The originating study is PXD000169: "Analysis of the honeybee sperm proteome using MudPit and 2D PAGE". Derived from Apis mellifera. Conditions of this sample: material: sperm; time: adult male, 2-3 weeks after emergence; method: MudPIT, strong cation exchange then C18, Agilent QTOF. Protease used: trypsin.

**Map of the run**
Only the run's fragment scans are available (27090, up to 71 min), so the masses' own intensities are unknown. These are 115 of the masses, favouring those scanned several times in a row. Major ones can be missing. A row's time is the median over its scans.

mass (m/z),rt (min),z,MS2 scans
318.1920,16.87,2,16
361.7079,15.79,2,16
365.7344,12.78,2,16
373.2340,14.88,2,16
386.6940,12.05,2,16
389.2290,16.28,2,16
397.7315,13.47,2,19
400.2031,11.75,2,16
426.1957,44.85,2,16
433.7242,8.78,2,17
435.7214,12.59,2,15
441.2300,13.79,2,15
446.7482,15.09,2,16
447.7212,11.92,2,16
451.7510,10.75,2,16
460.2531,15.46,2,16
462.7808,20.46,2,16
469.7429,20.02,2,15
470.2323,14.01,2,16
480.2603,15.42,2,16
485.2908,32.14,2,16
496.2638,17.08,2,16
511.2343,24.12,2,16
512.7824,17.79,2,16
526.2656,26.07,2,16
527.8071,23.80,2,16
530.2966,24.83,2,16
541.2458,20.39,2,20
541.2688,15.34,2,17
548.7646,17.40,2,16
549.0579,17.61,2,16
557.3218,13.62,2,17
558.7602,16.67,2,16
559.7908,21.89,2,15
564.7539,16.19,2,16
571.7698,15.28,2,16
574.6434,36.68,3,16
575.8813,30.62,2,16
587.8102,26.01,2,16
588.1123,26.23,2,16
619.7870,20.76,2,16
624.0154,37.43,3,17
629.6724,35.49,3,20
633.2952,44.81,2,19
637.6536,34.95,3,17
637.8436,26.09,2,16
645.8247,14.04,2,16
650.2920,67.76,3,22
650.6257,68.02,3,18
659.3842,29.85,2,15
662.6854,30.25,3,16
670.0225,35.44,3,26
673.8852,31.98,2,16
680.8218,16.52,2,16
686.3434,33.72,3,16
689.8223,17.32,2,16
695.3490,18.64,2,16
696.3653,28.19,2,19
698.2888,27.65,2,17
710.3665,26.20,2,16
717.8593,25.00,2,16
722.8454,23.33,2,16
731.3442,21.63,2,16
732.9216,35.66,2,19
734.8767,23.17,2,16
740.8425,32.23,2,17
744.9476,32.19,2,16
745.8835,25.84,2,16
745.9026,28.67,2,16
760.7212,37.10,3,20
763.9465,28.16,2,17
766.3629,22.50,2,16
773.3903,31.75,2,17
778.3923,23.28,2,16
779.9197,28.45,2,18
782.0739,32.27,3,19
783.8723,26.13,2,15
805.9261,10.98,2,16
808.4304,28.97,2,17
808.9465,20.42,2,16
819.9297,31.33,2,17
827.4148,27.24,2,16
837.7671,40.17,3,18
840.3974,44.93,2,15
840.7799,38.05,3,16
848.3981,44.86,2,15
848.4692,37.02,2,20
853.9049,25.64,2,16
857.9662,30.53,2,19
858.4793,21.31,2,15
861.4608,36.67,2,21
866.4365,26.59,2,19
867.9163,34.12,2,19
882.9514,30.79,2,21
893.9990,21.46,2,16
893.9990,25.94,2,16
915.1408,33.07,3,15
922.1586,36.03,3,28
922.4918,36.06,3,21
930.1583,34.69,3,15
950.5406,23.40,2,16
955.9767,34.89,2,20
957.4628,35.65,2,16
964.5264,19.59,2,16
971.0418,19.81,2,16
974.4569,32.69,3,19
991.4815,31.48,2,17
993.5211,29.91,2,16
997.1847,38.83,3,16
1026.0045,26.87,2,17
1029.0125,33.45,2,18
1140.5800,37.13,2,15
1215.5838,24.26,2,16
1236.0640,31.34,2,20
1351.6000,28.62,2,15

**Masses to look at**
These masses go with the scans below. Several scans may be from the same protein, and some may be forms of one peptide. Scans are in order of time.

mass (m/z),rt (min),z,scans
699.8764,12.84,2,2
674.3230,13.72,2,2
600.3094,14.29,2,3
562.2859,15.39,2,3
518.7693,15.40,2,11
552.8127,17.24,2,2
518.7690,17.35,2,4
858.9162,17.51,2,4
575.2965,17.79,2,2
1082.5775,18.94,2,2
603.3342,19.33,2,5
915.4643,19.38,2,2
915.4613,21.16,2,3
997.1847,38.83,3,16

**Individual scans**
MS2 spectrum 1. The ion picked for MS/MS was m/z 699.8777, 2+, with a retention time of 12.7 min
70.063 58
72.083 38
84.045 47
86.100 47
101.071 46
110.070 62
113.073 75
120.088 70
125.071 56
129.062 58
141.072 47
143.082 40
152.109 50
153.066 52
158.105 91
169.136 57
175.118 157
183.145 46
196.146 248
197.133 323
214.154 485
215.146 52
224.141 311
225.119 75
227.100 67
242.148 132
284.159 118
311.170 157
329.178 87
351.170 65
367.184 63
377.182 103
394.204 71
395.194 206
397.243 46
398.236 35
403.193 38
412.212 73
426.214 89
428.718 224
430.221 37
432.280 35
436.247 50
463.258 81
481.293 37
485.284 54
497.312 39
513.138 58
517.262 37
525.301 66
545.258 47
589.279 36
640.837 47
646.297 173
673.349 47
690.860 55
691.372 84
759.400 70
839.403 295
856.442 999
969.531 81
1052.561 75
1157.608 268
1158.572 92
Ions assigned: [(175.12, "y1"), (426.21, "y3"), (589.28, "y4"), (646.30, "y5"), (759.40, "y6"), (856.44, "y7"), (428.72, "y7++"), (969.53, "y8"), (485.28, "y8++"), (1157.61, "y10"), (242.15, "b2"), (329.18, "b3"), (430.22, "b4"), (839.40, "y7-NH3"), (1052.56, "y9-H2O"), (224.14, "b2-H2O"), (225.12, "b2-NH3"), (311.17, "b3-H2O"), (412.21, "b4-H2O"), (525.30, "b5-H2O"), (101.07, "a1"), (214.15, "a2"), (690.86, "precursor-H2O++"), (691.37, "precursor-NH3++"), (70.06, "P immonium"), (84.05, "Q-NH3 immonium"), (110.07, "H immonium")]
Putative peptide: QLSTLPLGYNHR
Certainty: 0.99

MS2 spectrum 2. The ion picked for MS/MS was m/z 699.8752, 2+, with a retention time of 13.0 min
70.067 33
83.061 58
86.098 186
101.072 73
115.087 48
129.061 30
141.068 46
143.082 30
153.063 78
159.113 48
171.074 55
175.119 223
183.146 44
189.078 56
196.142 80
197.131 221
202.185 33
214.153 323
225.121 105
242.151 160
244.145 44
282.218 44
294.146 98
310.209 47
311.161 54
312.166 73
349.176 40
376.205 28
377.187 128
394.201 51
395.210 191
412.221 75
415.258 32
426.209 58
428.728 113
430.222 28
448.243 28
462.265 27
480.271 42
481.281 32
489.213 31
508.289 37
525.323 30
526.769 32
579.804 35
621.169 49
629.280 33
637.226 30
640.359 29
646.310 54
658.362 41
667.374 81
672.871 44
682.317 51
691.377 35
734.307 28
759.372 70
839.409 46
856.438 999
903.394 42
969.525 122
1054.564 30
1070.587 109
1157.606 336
The same precursor as scan 1 and at about the same time. Shared peaks include scan 1's b4, y1, y3, y5, y7, y7++, y8 and y10.
Ions assigned: [(175.12, "y1"), (312.17, "y2"), (426.21, "y3"), (646.31, "y5"), (759.37, "y6"), (856.44, "y7"), (428.73, "y7++"), (969.53, "y8"), (1070.59, "y9"), (1157.61, "y10"), (242.15, "b2"), (430.22, "b4"), (640.36, "b6"), (629.28, "y5-NH3"), (839.41, "y7-NH3"), (526.77, "y9-H2O++"), (225.12, "b2-NH3"), (311.16, "b3-H2O"), (412.22, "b4-H2O"), (525.32, "b5-H2O"), (101.07, "a1"), (214.15, "a2"), (691.38, "precursor-NH3++"), (415.26, "int(LSTL)"), (70.07, "P immonium"), (86.10, "L/I immonium")]
Putative peptide: QLSTLPLGYNHR
Certainty: 0.99

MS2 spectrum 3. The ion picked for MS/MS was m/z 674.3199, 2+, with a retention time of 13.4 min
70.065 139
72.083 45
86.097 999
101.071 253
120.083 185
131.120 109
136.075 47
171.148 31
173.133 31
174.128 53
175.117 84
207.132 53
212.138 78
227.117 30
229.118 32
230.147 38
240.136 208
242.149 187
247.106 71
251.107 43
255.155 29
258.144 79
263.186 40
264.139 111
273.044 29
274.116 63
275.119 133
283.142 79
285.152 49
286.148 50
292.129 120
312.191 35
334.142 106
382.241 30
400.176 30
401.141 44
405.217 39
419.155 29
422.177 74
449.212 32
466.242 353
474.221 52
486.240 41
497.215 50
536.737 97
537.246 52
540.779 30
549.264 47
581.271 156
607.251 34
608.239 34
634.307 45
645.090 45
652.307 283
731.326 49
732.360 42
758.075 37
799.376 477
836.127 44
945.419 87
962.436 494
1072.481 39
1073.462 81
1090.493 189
Ions assigned: [(175.12, "y1"), (466.24, "y3"), (581.27, "y4"), (652.31, "y5"), (799.38, "y6"), (962.44, "y7"), (1090.49, "y8"), (258.14, "b3"), (549.26, "b5"), (286.15, "y2-NH3"), (449.21, "y3-NH3"), (634.31, "y5-H2O"), (945.42, "y7-NH3"), (1072.48, "y8-H2O"), (1073.46, "y8-NH3"), (536.74, "y8-H2O++"), (537.25, "y8-NH3++"), (240.14, "b3-H2O"), (230.15, "a3"), (242.15, "int(IQ)"), (292.13, "int(QY)"), (334.14, "int(FAD)"), (405.22, "int(IQY)"), (86.10, "L/I immonium"), (101.07, "Q immonium"), (120.08, "F immonium"), (136.08, "Y immonium")]
Putative peptide: GSIQYFADYQR
Certainty: 0.99

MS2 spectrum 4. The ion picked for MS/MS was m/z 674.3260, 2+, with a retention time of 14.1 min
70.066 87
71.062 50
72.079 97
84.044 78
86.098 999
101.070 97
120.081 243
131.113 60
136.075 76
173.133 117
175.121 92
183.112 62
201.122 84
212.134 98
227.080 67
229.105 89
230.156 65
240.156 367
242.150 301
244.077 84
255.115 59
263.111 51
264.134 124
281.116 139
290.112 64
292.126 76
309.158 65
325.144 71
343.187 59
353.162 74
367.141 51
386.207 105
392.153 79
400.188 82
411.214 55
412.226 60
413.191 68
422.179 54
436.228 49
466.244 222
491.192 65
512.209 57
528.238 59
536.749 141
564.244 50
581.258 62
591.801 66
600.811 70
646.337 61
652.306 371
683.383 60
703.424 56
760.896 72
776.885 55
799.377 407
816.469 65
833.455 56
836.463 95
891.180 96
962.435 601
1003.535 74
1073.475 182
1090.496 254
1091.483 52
The same precursor as scan 3. Recurring here: that scan's y1, y3, y4, y5, y6, y7 and y8.
Ions assigned: [(175.12, "y1"), (466.24, "y3"), (581.26, "y4"), (652.31, "y5"), (799.38, "y6"), (400.19, "y6++"), (962.44, "y7"), (1090.50, "y8"), (386.21, "b4"), (564.24, "y4-NH3"), (1073.48, "y8-NH3"), (536.75, "y8-H2O++"), (230.16, "a3"), (173.13, "int(SI-CO)"), (183.11, "int(SI-H2O)"), (201.12, "int(SI)"), (242.15, "int(IQ)"), (264.13, "int(QY-CO)"), (292.13, "int(QY)"), (84.04, "Q-NH3 immonium"), (86.10, "L/I immonium"), (101.07, "Q immonium"), (120.08, "F immonium"), (136.08, "Y immonium"), (1091.48, "y8 isotope")]
Putative peptide: GSIQYFADYQR
Certainty: 0.90

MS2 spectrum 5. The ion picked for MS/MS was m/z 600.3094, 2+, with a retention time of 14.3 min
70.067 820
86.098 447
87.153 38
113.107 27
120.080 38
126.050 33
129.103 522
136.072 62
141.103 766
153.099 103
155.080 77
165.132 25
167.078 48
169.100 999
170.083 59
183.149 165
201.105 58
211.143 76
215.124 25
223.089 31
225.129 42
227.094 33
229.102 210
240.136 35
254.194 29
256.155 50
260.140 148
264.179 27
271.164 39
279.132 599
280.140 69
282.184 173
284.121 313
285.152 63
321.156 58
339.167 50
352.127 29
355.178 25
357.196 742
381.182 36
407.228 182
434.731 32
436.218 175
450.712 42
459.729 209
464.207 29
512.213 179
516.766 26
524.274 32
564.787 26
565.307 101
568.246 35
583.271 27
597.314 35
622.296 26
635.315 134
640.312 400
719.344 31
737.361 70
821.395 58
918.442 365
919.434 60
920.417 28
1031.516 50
Ions assigned: [(279.13, "y2"), (407.23, "y3"), (635.32, "y5"), (821.40, "y7"), (918.44, "y8"), (459.73, "y8++"), (1031.52, "y9"), (564.79, "y10++"), (169.10, "b2"), (282.18, "b3"), (565.31, "b6"), (450.71, "y8-H2O++"), (264.18, "b3-H2O"), (141.10, "a2"), (254.19, "a3"), (155.08, "int(PG)"), (183.15, "int(PL-CO)"), (201.11, "int(PM-CO)"), (211.14, "int(PL)"), (229.10, "int(PM)"), (260.14, "int(MK)"), (284.12, "int(PGE)"), (357.20, "int(PMK)"), (381.18, "int(PGEP)"), (512.21, "int(PGEPM)"), (640.31, "int(PGEPMK)"), (70.07, "P immonium"), (86.10, "L/I immonium"), (280.14, "y2 isotope"), (919.43, "y8 isotope")]
Putative peptide: APLPGEPMKPY
Certainty: 0.99

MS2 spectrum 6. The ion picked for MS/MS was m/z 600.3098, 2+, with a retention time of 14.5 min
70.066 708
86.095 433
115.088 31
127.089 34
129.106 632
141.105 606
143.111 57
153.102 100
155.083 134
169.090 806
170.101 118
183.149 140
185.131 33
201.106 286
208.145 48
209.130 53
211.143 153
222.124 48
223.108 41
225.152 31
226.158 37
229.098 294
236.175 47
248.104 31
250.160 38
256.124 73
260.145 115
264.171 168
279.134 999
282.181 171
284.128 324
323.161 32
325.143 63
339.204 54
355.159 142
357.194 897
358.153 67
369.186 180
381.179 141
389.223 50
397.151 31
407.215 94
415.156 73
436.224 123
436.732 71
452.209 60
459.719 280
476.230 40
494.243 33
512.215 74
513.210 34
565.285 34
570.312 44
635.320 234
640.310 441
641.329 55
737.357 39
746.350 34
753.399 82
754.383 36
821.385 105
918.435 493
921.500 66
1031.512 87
Same precursor as scan 5 and at about the same time. Shared peaks include scan 5's b3, y2, y5, y7, y8, y8++ and y9.
Ions assigned: [(279.13, "y2"), (407.22, "y3"), (635.32, "y5"), (821.39, "y7"), (918.44, "y8"), (459.72, "y8++"), (1031.51, "y9"), (169.09, "b2"), (282.18, "b3"), (565.29, "b6"), (921.50, "b9"), (746.35, "y6-H2O"), (264.17, "b3-H2O"), (141.11, "a2"), (127.09, "int(PG-CO)"), (155.08, "int(PG)"), (183.15, "int(PL-CO)"), (201.11, "int(PM-CO)"), (211.14, "int(PL)"), (226.16, "int(KP)"), (229.10, "int(PM)"), (260.15, "int(MK)"), (284.13, "int(PGE)"), (357.19, "int(PMK)"), (381.18, "int(PGEP)"), (415.16, "int(GEPM)"), (512.22, "int(PGEPM)"), (640.31, "int(PGEPMK)"), (70.07, "P immonium"), (86.10, "L/I immonium"), (513.21, "int(PGEPM) isotope")]
Putative peptide: APLPGEPMKPY
Certainty: 0.99

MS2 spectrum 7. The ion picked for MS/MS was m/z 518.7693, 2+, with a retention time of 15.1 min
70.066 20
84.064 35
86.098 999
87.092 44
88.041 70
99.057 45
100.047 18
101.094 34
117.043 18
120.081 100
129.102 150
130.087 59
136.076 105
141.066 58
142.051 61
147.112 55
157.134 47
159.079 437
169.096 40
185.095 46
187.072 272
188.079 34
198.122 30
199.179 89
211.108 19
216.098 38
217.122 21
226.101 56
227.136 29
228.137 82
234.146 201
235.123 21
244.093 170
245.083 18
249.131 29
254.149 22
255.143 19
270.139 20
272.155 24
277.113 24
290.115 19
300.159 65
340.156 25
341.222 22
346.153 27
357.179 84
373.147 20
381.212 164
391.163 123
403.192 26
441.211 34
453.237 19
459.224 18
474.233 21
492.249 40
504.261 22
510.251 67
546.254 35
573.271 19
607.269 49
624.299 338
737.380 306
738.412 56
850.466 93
Ions assigned: [(147.11, "y1"), (234.15, "y2"), (381.21, "y3"), (510.25, "y4"), (624.30, "y5"), (737.38, "y6"), (850.47, "y7"), (187.07, "b2"), (300.16, "b3"), (129.10, "y1-H2O"), (130.09, "y1-NH3"), (217.12, "y2-NH3"), (492.25, "y4-H2O"), (607.27, "y5-NH3"), (88.04, "a1"), (159.08, "a2"), (272.16, "a3"), (216.10, "int(NE-CO)"), (228.14, "int(LN)"), (244.09, "int(NE)"), (277.11, "int(EF)"), (341.22, "int(LLN)"), (357.18, "int(LNE)"), (373.15, "int(NEF-H2O)"), (391.16, "int(NEF)"), (86.10, "L/I immonium"), (120.08, "F immonium"), (188.08, "b2 isotope")]
Putative peptide: DALLNEFSK
Certainty: 0.99

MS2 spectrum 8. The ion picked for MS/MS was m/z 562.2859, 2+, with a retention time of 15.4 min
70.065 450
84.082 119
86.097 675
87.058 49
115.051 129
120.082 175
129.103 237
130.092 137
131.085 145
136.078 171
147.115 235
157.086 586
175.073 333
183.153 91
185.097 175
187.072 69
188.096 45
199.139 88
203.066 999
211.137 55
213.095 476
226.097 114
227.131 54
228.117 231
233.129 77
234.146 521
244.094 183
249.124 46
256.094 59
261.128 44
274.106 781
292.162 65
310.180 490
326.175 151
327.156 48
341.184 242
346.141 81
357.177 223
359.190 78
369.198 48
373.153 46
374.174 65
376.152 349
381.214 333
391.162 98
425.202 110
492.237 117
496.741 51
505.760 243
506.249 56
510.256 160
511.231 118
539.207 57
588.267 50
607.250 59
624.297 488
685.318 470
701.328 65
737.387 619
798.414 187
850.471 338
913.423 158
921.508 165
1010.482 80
Against scan 7, this peptide measures about 87.03 Da heavier. The peaks in common include that scan's y1, y2, y3, y4, y5, y6 and y7. Moved by the same mass: scan 7's b2 to 274.11 (b3 here).
Ions assigned: [(147.12, "y1"), (234.15, "y2"), (381.21, "y3"), (510.26, "y4"), (624.30, "y5"), (737.39, "y6"), (369.20, "y6++"), (850.47, "y7"), (921.51, "y8"), (203.07, "b2"), (274.11, "b3"), (129.10, "y1-H2O"), (492.24, "y4-H2O"), (256.09, "b3-H2O"), (175.07, "a2"), (187.07, "int(DA)"), (244.09, "int(NE)"), (357.18, "int(LNE)"), (373.15, "int(NEF-H2O)"), (391.16, "int(NEF)"), (84.08, "K-NH3 immonium"), (86.10, "L/I immonium"), (87.06, "N immonium"), (120.08, "F immonium")]
Putative peptide: SDALLNEFSK
Certainty: 0.99

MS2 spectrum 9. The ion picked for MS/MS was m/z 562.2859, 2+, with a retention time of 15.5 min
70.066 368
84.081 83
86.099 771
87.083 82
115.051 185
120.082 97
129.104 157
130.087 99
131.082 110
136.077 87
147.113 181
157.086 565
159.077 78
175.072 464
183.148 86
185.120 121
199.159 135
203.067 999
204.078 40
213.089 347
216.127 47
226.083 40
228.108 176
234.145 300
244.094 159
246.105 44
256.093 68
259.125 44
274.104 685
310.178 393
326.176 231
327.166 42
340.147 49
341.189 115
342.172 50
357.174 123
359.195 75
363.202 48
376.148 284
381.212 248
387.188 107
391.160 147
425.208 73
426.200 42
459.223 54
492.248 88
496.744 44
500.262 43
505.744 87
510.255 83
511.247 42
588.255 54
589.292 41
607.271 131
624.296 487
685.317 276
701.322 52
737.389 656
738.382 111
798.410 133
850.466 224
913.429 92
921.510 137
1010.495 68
The same precursor as scan 8 and at about the same time. Shared peaks include scan 8's y1, y2, y3, y4, y5, y6, y7 and y8.
Ions assigned: [(147.11, "y1"), (234.15, "y2"), (381.21, "y3"), (510.26, "y4"), (624.30, "y5"), (737.39, "y6"), (850.47, "y7"), (921.51, "y8"), (203.07, "b2"), (274.10, "b3"), (387.19, "b4"), (500.26, "b5"), (129.10, "y1-H2O"), (130.09, "y1-NH3"), (363.20, "y3-H2O"), (492.25, "y4-H2O"), (607.27, "y5-NH3"), (256.09, "b3-H2O"), (175.07, "a2"), (246.11, "a3"), (359.20, "a4"), (226.08, "int(NE-H2O)"), (244.09, "int(NE)"), (357.17, "int(LNE)"), (391.16, "int(NEF)"), (84.08, "K-NH3 immonium"), (86.10, "L/I immonium"), (120.08, "F immonium"), (738.38, "y6 isotope")]
Putative peptide: SDALLNEFSK
Certainty: 0.99

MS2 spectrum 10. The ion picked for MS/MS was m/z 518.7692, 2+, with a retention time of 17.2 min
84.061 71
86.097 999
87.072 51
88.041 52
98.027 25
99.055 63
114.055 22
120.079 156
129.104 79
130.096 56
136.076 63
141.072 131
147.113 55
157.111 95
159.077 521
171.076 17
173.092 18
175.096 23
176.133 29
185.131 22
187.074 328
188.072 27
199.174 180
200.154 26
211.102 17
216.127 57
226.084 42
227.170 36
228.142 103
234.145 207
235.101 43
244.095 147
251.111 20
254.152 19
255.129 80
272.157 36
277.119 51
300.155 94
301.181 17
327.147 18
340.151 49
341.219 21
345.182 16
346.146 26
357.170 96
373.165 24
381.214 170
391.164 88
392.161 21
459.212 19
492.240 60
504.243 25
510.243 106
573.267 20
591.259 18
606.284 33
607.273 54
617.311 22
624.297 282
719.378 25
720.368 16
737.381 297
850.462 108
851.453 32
Same precursor as scan 7, but 2 min later. Recurring here: that scan's b2, b3, y1, y2, y3, y5, y6 and y7.
Ions assigned: [(147.11, "y1"), (234.15, "y2"), (381.21, "y3"), (624.30, "y5"), (737.38, "y6"), (850.46, "y7"), (187.07, "b2"), (300.16, "b3"), (129.10, "y1-H2O"), (492.24, "y4-H2O"), (606.28, "y5-H2O"), (607.27, "y5-NH3"), (719.38, "y6-H2O"), (88.04, "a1"), (159.08, "a2"), (272.16, "a3"), (185.13, "int(AL)"), (226.08, "int(NE-H2O)"), (244.10, "int(NE)"), (277.12, "int(EF)"), (341.22, "int(LLN)"), (391.16, "int(NEF)"), (504.24, "int(LNEF)"), (86.10, "L/I immonium"), (120.08, "F immonium"), (392.16, "int(NEF) isotope"), (851.45, "y7 isotope")]
Putative peptide: DALLNEFSK
Certainty: 0.99

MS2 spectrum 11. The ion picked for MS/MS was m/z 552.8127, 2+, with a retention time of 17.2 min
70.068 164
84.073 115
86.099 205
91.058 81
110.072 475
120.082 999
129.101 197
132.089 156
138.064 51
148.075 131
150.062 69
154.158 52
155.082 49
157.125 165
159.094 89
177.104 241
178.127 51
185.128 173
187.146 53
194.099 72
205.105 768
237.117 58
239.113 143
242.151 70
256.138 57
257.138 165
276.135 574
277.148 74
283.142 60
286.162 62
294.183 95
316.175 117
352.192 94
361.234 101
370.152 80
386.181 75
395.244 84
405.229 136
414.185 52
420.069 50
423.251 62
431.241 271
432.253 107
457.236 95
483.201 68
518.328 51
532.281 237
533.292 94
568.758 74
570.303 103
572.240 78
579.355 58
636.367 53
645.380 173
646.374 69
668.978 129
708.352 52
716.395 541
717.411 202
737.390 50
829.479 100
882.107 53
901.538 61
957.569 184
Ions assigned: [(294.18, "y2"), (431.24, "y3"), (532.28, "y4"), (645.38, "y5"), (716.40, "y6"), (829.48, "y7"), (957.57, "y9"), (205.11, "b2"), (276.14, "b3"), (129.10, "y1-H2O"), (277.15, "y2-NH3"), (177.10, "a2"), (185.13, "int(AL)"), (239.11, "int(TH)"), (242.15, "int(GAL)"), (386.18, "int(THF)"), (86.10, "L/I immonium"), (110.07, "H immonium"), (120.08, "F immonium"), (533.29, "y4 isotope"), (646.37, "y5 isotope")]
Putative peptide: FGALALTHFK
Certainty: 0.99

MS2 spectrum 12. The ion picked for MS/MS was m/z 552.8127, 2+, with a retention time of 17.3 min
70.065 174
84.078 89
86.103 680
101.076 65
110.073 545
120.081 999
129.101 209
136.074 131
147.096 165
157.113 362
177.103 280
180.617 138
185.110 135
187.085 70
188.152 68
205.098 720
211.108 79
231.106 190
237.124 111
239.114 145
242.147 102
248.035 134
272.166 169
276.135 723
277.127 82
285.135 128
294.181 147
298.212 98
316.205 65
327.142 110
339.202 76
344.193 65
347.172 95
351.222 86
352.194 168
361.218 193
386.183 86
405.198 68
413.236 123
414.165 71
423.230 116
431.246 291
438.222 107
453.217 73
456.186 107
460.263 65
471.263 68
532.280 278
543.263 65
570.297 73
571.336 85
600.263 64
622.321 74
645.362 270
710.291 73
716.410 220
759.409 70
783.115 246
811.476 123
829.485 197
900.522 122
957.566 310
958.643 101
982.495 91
The same precursor as scan 11 and at about the same time. Shared peaks include that scan's b2, b3, y2, y3, y4, y6, y7 and y9.
Ions assigned: [(294.18, "y2"), (431.25, "y3"), (532.28, "y4"), (645.36, "y5"), (716.41, "y6"), (829.49, "y7"), (900.52, "y8"), (957.57, "y9"), (205.10, "b2"), (276.14, "b3"), (460.26, "b5"), (811.48, "b8"), (129.10, "y1-H2O"), (413.24, "y3-H2O"), (187.09, "b2-H2O"), (177.10, "a2"), (239.11, "int(TH)"), (242.15, "int(GAL)"), (285.14, "int(HF)"), (298.21, "int(LAL)"), (352.19, "int(LTH)"), (386.18, "int(THF)"), (423.23, "int(ALTH)"), (110.07, "H immonium"), (120.08, "F immonium")]
Putative peptide: FGALALTHFK
Certainty: 0.99

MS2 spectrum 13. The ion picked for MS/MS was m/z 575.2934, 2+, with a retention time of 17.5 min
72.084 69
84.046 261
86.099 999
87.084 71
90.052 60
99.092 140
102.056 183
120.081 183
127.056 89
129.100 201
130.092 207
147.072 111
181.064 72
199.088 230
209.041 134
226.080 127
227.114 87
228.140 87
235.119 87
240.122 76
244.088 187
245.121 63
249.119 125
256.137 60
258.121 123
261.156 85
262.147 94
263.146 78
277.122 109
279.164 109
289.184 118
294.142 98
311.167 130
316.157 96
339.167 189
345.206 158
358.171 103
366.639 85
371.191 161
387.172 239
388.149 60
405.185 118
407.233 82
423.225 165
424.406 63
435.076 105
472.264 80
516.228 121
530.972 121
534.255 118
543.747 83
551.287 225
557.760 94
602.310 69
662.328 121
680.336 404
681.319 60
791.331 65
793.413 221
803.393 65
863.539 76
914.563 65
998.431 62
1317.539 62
Ions assigned: [(423.23, "y3"), (551.29, "y4"), (680.34, "y5"), (793.41, "y6"), (244.09, "b2"), (129.10, "y1-H2O"), (534.26, "y4-NH3"), (662.33, "y5-H2O"), (226.08, "b2-H2O"), (339.17, "b3-H2O"), (102.06, "a1"), (371.19, "int(IEQ)"), (387.17, "int(EQF-H2O)"), (405.19, "int(EQF)"), (84.05, "E-H2O immonium"), (86.10, "L/I immonium"), (120.08, "F immonium")]
Putative peptide: ENLIEQFEK
Certainty: 0.99

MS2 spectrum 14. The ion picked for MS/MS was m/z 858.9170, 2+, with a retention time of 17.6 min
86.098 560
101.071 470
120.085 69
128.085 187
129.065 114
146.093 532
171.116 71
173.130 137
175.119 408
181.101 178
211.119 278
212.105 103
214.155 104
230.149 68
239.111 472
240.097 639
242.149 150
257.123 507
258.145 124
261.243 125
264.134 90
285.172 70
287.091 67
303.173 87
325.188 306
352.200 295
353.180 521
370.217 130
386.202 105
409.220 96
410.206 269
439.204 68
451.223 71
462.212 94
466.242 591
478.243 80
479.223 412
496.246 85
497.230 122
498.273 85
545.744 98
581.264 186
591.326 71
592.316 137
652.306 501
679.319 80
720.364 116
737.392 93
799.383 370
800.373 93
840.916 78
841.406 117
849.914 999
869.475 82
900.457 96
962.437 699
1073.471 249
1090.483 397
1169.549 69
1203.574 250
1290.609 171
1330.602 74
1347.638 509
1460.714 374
Compared with scan 4, the neutral mass is about 369.18 Da heavier. Recurring here: scan 4's y1, y3, y4, y5, y6, y7 and y8.
Ions assigned: [(175.12, "y1"), (303.17, "y2"), (466.24, "y3"), (581.26, "y4"), (652.31, "y5"), (799.38, "y6"), (962.44, "y7"), (1090.48, "y8"), (545.74, "y8++"), (1203.57, "y9"), (1290.61, "y10"), (1347.64, "y11"), (1460.71, "y12"), (257.12, "b2"), (370.22, "b3"), (1073.47, "y8-NH3"), (1330.60, "y11-NH3"), (239.11, "b2-H2O"), (240.10, "b2-NH3"), (352.20, "b3-H2O"), (353.18, "b3-NH3"), (409.22, "b4-H2O"), (410.21, "b4-NH3"), (496.25, "b5-H2O"), (497.23, "b5-NH3"), (737.39, "b7-H2O"), (900.46, "b8-H2O"), (101.07, "a1"), (849.91, "precursor-H2O++"), (171.12, "int(IG)"), (214.16, "int(QI-CO)"), (242.15, "int(QI)"), (258.15, "int(IGS)"), (386.20, "int(QIGS)"), (86.10, "L/I immonium"), (800.37, "y6 isotope")]
Putative peptide: QQIGSIQYFADYQR
Certainty: 0.99

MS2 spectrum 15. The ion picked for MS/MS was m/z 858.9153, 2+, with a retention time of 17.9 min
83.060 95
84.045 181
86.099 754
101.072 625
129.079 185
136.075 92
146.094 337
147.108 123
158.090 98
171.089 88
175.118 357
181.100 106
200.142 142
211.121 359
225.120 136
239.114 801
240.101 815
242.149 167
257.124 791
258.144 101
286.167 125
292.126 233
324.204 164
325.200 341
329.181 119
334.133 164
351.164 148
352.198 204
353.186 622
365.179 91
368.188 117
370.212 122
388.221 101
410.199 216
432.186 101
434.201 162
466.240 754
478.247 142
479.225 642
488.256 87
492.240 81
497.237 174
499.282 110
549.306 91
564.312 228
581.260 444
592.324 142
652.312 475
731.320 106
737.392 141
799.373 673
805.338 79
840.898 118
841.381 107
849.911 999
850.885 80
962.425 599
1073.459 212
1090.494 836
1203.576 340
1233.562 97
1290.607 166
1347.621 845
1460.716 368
The same precursor as scan 14 and at about the same time. Recurring here: that scan's y4, y6, y7, y8, y9, y10, y11 and y12.
Ions assigned: [(175.12, "y1"), (466.24, "y3"), (581.26, "y4"), (799.37, "y6"), (962.43, "y7"), (1090.49, "y8"), (1203.58, "y9"), (1290.61, "y10"), (1347.62, "y11"), (1460.72, "y12"), (257.12, "b2"), (370.21, "b3"), (158.09, "y1-NH3"), (1073.46, "y8-NH3"), (239.11, "b2-H2O"), (240.10, "b2-NH3"), (352.20, "b3-H2O"), (353.19, "b3-NH3"), (410.20, "b4-NH3"), (497.24, "b5-NH3"), (737.39, "b7-H2O"), (101.07, "a1"), (849.91, "precursor-H2O++"), (242.15, "int(QI)"), (258.14, "int(IGS)"), (292.13, "int(QY)"), (329.18, "int(SIQ)"), (334.13, "int(FAD)"), (492.24, "int(SIQY)"), (84.05, "Q-NH3 immonium"), (136.08, "Y immonium")]
Putative peptide: QQIGSIQYFADYQR
Certainty: 0.99

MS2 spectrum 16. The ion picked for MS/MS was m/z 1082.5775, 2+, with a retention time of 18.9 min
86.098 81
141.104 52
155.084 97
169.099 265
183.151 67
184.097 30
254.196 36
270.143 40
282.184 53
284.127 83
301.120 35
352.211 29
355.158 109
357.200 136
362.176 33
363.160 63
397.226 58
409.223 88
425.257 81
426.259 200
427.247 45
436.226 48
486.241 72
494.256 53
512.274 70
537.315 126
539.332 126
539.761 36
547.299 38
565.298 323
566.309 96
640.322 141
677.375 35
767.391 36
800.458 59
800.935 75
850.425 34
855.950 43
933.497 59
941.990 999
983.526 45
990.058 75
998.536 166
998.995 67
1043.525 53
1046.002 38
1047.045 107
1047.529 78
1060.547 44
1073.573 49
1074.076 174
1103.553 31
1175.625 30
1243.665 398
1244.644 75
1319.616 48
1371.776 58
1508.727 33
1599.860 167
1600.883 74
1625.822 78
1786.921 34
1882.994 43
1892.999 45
Compared with scan 6, this peptide measures about 964.54 Da heavier. Shared peaks include scan 6's b3 and b6. Shifted by that mass, divided by the ion's charge: that scan's y2 to 1243.67 (y11 here), y3 to 1371.78 (y12 here), y5 to 1599.86 (y14 here), y8 to 1882.99 (y17 here), y8++ to 941.99 (y17++ here).
Ions assigned: [(426.26, "y4"), (539.33, "y5"), (983.53, "y9"), (1243.67, "y11"), (1371.78, "y12"), (1599.86, "y14"), (800.46, "y14++"), (1882.99, "y17"), (941.99, "y17++"), (998.54, "y18++"), (1047.05, "y19++"), (169.10, "b2"), (282.18, "b3"), (565.30, "b6"), (1625.82, "b15"), (1893.00, "b18"), (409.22, "y4-NH3"), (677.38, "y12-H2O++"), (855.95, "y15-H2O++"), (933.50, "y17-NH3++"), (547.30, "b6-H2O"), (141.10, "a2"), (254.20, "a3"), (1073.57, "precursor-H2O++"), (1074.08, "precursor-NH3++"), (155.08, "int(PG)"), (284.13, "int(PGE)"), (357.20, "int(PMK)"), (362.18, "int(PYT)"), (486.24, "int(EPMK)"), (494.26, "int(PLPGE)"), (640.32, "int(PGEPMK)"), (86.10, "L/I immonium"), (566.31, "b6 isotope"), (1047.53, "y19++ isotope"), (1600.88, "y14 isotope")]
Putative peptide: APLPGEPMKPYTLTEIPGPR
Certainty: 0.99

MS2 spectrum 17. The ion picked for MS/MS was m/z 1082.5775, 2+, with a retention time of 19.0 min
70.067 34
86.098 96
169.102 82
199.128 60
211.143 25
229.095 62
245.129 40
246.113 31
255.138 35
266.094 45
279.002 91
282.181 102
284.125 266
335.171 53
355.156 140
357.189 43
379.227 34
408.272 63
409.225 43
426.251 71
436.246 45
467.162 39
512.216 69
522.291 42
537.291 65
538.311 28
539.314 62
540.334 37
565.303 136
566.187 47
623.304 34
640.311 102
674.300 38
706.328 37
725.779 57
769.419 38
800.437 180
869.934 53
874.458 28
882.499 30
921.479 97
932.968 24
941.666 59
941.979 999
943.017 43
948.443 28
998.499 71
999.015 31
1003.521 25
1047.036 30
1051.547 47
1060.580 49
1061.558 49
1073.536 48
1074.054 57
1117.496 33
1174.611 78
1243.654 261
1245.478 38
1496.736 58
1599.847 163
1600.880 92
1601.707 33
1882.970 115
The same precursor as scan 16 and at about the same time. Recurring here: scan 16's b3, b6, y4, y11, y14, y17, y17++ and y19++.
Ions assigned: [(426.25, "y4"), (539.31, "y5"), (769.42, "y7"), (882.50, "y8"), (1243.65, "y11"), (1599.85, "y14"), (800.44, "y14++"), (1882.97, "y17"), (941.98, "y17++"), (998.50, "y18++"), (1047.04, "y19++"), (169.10, "b2"), (282.18, "b3"), (379.23, "b4"), (436.25, "b5"), (565.30, "b6"), (921.48, "b9"), (1496.74, "b14"), (869.93, "b16++"), (255.14, "y2-NH3"), (409.23, "y4-NH3"), (522.29, "y5-NH3"), (932.97, "y17-H2O++"), (537.29, "a6"), (1073.54, "precursor-H2O++"), (1074.05, "precursor-NH3++"), (211.14, "int(PL)"), (229.10, "int(PM)"), (284.13, "int(PGE)"), (357.19, "int(PMK)"), (512.22, "int(PGEPM)"), (640.31, "int(PGEPMK)"), (70.07, "P immonium"), (86.10, "L/I immonium"), (999.02, "y18++ isotope")]
Putative peptide: APLPGEPMKPYTLTEIPGPR
Certainty: 0.99

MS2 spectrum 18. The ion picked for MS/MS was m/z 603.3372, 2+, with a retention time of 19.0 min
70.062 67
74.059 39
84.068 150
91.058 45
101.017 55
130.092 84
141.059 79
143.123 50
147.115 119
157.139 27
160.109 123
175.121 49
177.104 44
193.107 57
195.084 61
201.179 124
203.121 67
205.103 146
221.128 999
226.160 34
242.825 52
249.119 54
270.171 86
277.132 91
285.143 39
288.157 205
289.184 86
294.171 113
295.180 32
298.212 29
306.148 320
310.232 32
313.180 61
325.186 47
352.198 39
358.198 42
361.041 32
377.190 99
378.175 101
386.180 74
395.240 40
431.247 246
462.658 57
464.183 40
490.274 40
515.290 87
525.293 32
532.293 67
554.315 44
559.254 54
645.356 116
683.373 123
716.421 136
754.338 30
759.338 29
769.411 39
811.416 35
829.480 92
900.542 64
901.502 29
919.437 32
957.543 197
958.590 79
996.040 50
Relative to scan 11, the neutral mass is about 101.05 Da heavier. The peaks in common include scan 11's y3, y4 and y7. Moved by the same mass: that scan's b2 to 306.15 (b3 here), b3 to 377.19 (b4 here).
Ions assigned: [(147.12, "y1"), (294.17, "y2"), (431.25, "y3"), (532.29, "y4"), (645.36, "y5"), (716.42, "y6"), (829.48, "y7"), (900.54, "y8"), (957.54, "y9"), (249.12, "b2"), (306.15, "b3"), (377.19, "b4"), (490.27, "b5"), (130.09, "y1-NH3"), (74.06, "a1"), (221.13, "a2"), (177.10, "int(FG-CO)"), (205.10, "int(FG)"), (298.21, "int(LAL)"), (352.20, "int(LTH)"), (386.18, "int(THF)"), (295.18, "y2 isotope")]
Putative peptide: TFGALALTHFK
Certainty: 0.99

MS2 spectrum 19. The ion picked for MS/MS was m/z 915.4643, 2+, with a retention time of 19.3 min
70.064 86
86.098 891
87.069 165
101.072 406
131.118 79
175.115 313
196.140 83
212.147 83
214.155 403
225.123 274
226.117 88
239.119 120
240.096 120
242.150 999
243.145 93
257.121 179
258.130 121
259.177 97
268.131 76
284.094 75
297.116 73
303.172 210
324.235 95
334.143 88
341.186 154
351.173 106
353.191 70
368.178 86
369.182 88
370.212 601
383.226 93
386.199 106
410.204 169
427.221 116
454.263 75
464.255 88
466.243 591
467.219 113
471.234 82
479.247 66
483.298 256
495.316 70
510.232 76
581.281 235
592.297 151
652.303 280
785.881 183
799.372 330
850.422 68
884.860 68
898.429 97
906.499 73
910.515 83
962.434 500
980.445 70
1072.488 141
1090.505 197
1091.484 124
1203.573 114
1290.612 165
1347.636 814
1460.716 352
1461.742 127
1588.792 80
Relative to scan 14, this peptide measures about 113.09 Da heavier. The peaks in common include that scan's y5, y6, y7, y8, y9, y10, y11 and y12. Shifted by that mass: scan 14's b2 to 370.21 (b3 here).
Ions assigned: [(175.12, "y1"), (303.17, "y2"), (466.24, "y3"), (581.28, "y4"), (652.30, "y5"), (799.37, "y6"), (962.43, "y7"), (1090.51, "y8"), (1203.57, "y9"), (1290.61, "y10"), (1347.64, "y11"), (1460.72, "y12"), (1588.79, "y13"), (242.15, "b2"), (370.21, "b3"), (483.30, "b4"), (1072.49, "y8-H2O"), (785.88, "y13-H2O++"), (850.42, "y14-NH3++"), (225.12, "b2-NH3"), (353.19, "b3-NH3"), (214.16, "a2"), (257.12, "int(QQ)"), (334.14, "int(FAD)"), (386.20, "int(QIGS)"), (510.23, "int(QYFA)"), (86.10, "L/I immonium"), (101.07, "Q immonium"), (1461.74, "y12 isotope")]
Putative peptide: IQQIGSIQYFADYQR
Certainty: 0.99

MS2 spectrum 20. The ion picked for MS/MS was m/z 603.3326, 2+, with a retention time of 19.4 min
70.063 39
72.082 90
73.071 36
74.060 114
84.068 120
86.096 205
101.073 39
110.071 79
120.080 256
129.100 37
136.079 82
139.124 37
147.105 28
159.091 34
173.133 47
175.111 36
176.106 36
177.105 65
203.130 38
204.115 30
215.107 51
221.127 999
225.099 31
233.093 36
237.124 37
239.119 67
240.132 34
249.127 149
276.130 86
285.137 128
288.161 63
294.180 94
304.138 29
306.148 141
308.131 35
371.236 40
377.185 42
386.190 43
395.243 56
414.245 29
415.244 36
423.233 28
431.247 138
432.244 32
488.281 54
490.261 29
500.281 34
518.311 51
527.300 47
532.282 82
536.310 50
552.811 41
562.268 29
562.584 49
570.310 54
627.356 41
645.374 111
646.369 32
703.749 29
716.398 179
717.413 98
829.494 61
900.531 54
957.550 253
Same precursor as scan 18 and at about the same time. Shared peaks include scan 18's b2, b3, b4, y3, y4, y7, y8 and y9.
Ions assigned: [(294.18, "y2"), (431.25, "y3"), (532.28, "y4"), (645.37, "y5"), (716.40, "y6"), (829.49, "y7"), (415.24, "y7++"), (900.53, "y8"), (957.55, "y9"), (552.81, "y10++"), (249.13, "b2"), (306.15, "b3"), (377.19, "b4"), (490.26, "b5"), (129.10, "y1-H2O"), (627.36, "y5-H2O"), (74.06, "a1"), (221.13, "a2"), (276.13, "int(FGA)"), (285.14, "int(HF)"), (423.23, "int(ALTH)"), (86.10, "L/I immonium"), (110.07, "H immonium"), (120.08, "F immonium"), (432.24, "y3 isotope"), (646.37, "y5 isotope"), (717.41, "y6 isotope")]
Putative peptide: TFGALALTHFK
Certainty: 0.99

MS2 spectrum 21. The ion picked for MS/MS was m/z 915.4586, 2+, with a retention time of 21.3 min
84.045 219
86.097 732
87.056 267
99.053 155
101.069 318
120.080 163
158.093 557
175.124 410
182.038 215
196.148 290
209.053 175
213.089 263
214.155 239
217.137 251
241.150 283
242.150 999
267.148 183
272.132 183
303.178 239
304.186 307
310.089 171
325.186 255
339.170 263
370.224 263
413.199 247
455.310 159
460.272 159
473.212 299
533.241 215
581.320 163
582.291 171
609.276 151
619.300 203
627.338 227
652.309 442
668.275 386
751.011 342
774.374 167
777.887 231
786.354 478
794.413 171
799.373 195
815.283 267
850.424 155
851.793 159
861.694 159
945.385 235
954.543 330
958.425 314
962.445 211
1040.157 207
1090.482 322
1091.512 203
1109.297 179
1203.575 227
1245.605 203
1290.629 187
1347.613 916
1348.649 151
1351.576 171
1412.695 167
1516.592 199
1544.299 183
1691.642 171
Same precursor as scan 19, but 2 min later. Recurring here: that scan's y2, y5, y6, y7, y8, y9, y10 and y11.
Ions assigned: [(175.12, "y1"), (303.18, "y2"), (652.31, "y5"), (799.37, "y6"), (962.45, "y7"), (1090.48, "y8"), (1203.58, "y9"), (1290.63, "y10"), (1347.61, "y11"), (242.15, "b2"), (627.34, "b6"), (158.09, "y1-NH3"), (945.39, "y7-NH3"), (473.21, "y7-NH3++"), (786.35, "y13-NH3++"), (850.42, "y14-NH3++"), (214.16, "a2"), (84.05, "Q-NH3 immonium"), (86.10, "L/I immonium"), (101.07, "Q immonium"), (120.08, "F immonium")]
Putative peptide: IQQIGSIQYFADYQR
Certainty: 0.99

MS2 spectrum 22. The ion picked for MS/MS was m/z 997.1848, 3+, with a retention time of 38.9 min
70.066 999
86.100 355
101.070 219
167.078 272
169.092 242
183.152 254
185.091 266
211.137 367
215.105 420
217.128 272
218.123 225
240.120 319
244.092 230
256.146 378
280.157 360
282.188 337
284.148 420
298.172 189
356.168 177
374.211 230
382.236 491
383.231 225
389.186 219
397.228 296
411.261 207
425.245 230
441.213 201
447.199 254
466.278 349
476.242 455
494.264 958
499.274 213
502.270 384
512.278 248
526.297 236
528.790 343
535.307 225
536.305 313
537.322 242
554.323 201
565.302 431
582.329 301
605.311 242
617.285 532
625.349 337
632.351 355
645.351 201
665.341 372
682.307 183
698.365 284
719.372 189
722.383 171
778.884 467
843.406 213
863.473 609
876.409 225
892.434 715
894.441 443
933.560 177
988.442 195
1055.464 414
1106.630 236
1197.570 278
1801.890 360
Ions assigned: [(284.15, "y4++"), (682.31, "y5"), (892.43, "y7"), (1055.46, "y8"), (778.88, "y12++"), (215.11, "b2"), (425.25, "b4"), (512.28, "b5"), (625.35, "b6"), (722.38, "b7"), (389.19, "y6-H2O++"), (843.41, "y13-H2O++"), (494.26, "b5-H2O"), (298.17, "int(IPS)"), (374.21, "int(LYP)"), (397.23, "int(LPW)"), (411.26, "int(IPSL)"), (502.27, "int(PQYL)"), (526.30, "int(PIAPF)"), (617.29, "int(PLDQY)"), (70.07, "P immonium"), (101.07, "Q immonium")]
Putative peptide: VDIPSLPWPIAPFPQYLYPLDQYEK
Certainty: 0.90

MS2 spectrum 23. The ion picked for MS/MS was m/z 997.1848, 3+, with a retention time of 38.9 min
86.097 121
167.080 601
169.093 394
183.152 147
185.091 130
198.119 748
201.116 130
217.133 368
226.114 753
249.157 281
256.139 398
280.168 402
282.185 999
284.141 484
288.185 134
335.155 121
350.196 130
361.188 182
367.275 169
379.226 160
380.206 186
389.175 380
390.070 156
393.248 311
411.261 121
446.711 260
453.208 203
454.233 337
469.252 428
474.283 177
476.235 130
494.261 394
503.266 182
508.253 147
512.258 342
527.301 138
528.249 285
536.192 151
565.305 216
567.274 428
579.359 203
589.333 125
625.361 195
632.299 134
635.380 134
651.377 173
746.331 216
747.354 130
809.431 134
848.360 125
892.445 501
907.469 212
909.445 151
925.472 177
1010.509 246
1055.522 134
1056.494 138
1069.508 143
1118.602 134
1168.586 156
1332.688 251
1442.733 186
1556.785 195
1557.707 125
Same precursor as scan 22 and at about the same time. The peaks in common include that scan's b6, y4++ and y7.
Ions assigned: [(567.27, "y4"), (284.14, "y4++"), (892.45, "y7"), (446.71, "y7++"), (1055.52, "y8"), (528.25, "y8++"), (1168.59, "y9"), (1556.79, "y12"), (512.26, "b5"), (625.36, "b6"), (1118.60, "b10"), (1442.73, "y11-NH3"), (494.26, "b5-H2O"), (282.19, "int(PIA)"), (389.18, "int(PQY)"), (411.26, "int(IPSL)"), (454.23, "int(PLDQ)"), (536.19, "int(DQYE)"), (565.31, "int(PWPIA)"), (746.33, "int(PLDQYE)"), (86.10, "L/I immonium")]
Putative peptide: VDIPSLPWPIAPFPQYLYPLDQYEK
Certainty: 0.90

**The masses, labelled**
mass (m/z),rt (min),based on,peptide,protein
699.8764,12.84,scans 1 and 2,QLSTLPLGYNHR,"4-aminobutyrate aminotransferase, mitochondrial isoform X2 (A0A7M7R9N0)"
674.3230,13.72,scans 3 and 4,GSIQYFADYQR,"4-aminobutyrate aminotransferase, mitochondrial isoform X2 (A0A7M7R9N0)"
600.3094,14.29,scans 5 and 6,APLPGEPMKPY,"4-aminobutyrate aminotransferase, mitochondrial isoform X2 (A0A7M7R9N0)"
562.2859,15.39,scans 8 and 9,SDALLNEFSK,"4-aminobutyrate aminotransferase, mitochondrial isoform X2 (A0A7M7R9N0)"
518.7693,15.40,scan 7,DALLNEFSK,"4-aminobutyrate aminotransferase, mitochondrial isoform X2 (A0A7M7R9N0)"
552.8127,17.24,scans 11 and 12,FGALALTHFK,"4-aminobutyrate aminotransferase, mitochondrial isoform X2 (A0A7M7R9N0)"
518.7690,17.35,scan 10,DALLNEFSK,"4-aminobutyrate aminotransferase, mitochondrial isoform X2 (A0A7M7R9N0)"
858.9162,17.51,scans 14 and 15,QQIGSIQYFADYQR,"4-aminobutyrate aminotransferase, mitochondrial isoform X2 (A0A7M7R9N0)"
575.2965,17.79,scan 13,ENLIEQFEK,"4-aminobutyrate aminotransferase, mitochondrial isoform X2 (A0A7M7R9N0)"
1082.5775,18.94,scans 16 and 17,APLPGEPMKPYTLTEIPGPR,"4-aminobutyrate aminotransferase, mitochondrial isoform X2 (A0A7M7R9N0)"
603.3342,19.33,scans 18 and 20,TFGALALTHFK,"4-aminobutyrate aminotransferase, mitochondrial isoform X2 (A0A7M7R9N0)"
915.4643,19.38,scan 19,IQQIGSIQYFADYQR,"4-aminobutyrate aminotransferase, mitochondrial isoform X2 (A0A7M7R9N0)"
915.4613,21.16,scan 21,IQQIGSIQYFADYQR,"4-aminobutyrate aminotransferase, mitochondrial isoform X2 (A0A7M7R9N0)"
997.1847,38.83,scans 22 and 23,VDIPSLPWPIAPFPQYLYPLDQYEK,"4-aminobutyrate aminotransferase, mitochondrial isoform X2 (A0A7M7R9N0)"

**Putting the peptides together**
- Scans 1, 2, 3, 4, 5, 6, 7, 8, 9, 10, 11, 12, 13, 14, 15, 16, 17, 18, 19, 20, 21, 22 and 23: 12 peptides of 4-aminobutyrate aminotransferase, mitochondrial isoform X2 (412177, A0A7M7R9N0). These scans cover residues 25-69, 89-100, 213-223, 228-252 and 266-274 of its 493 residues.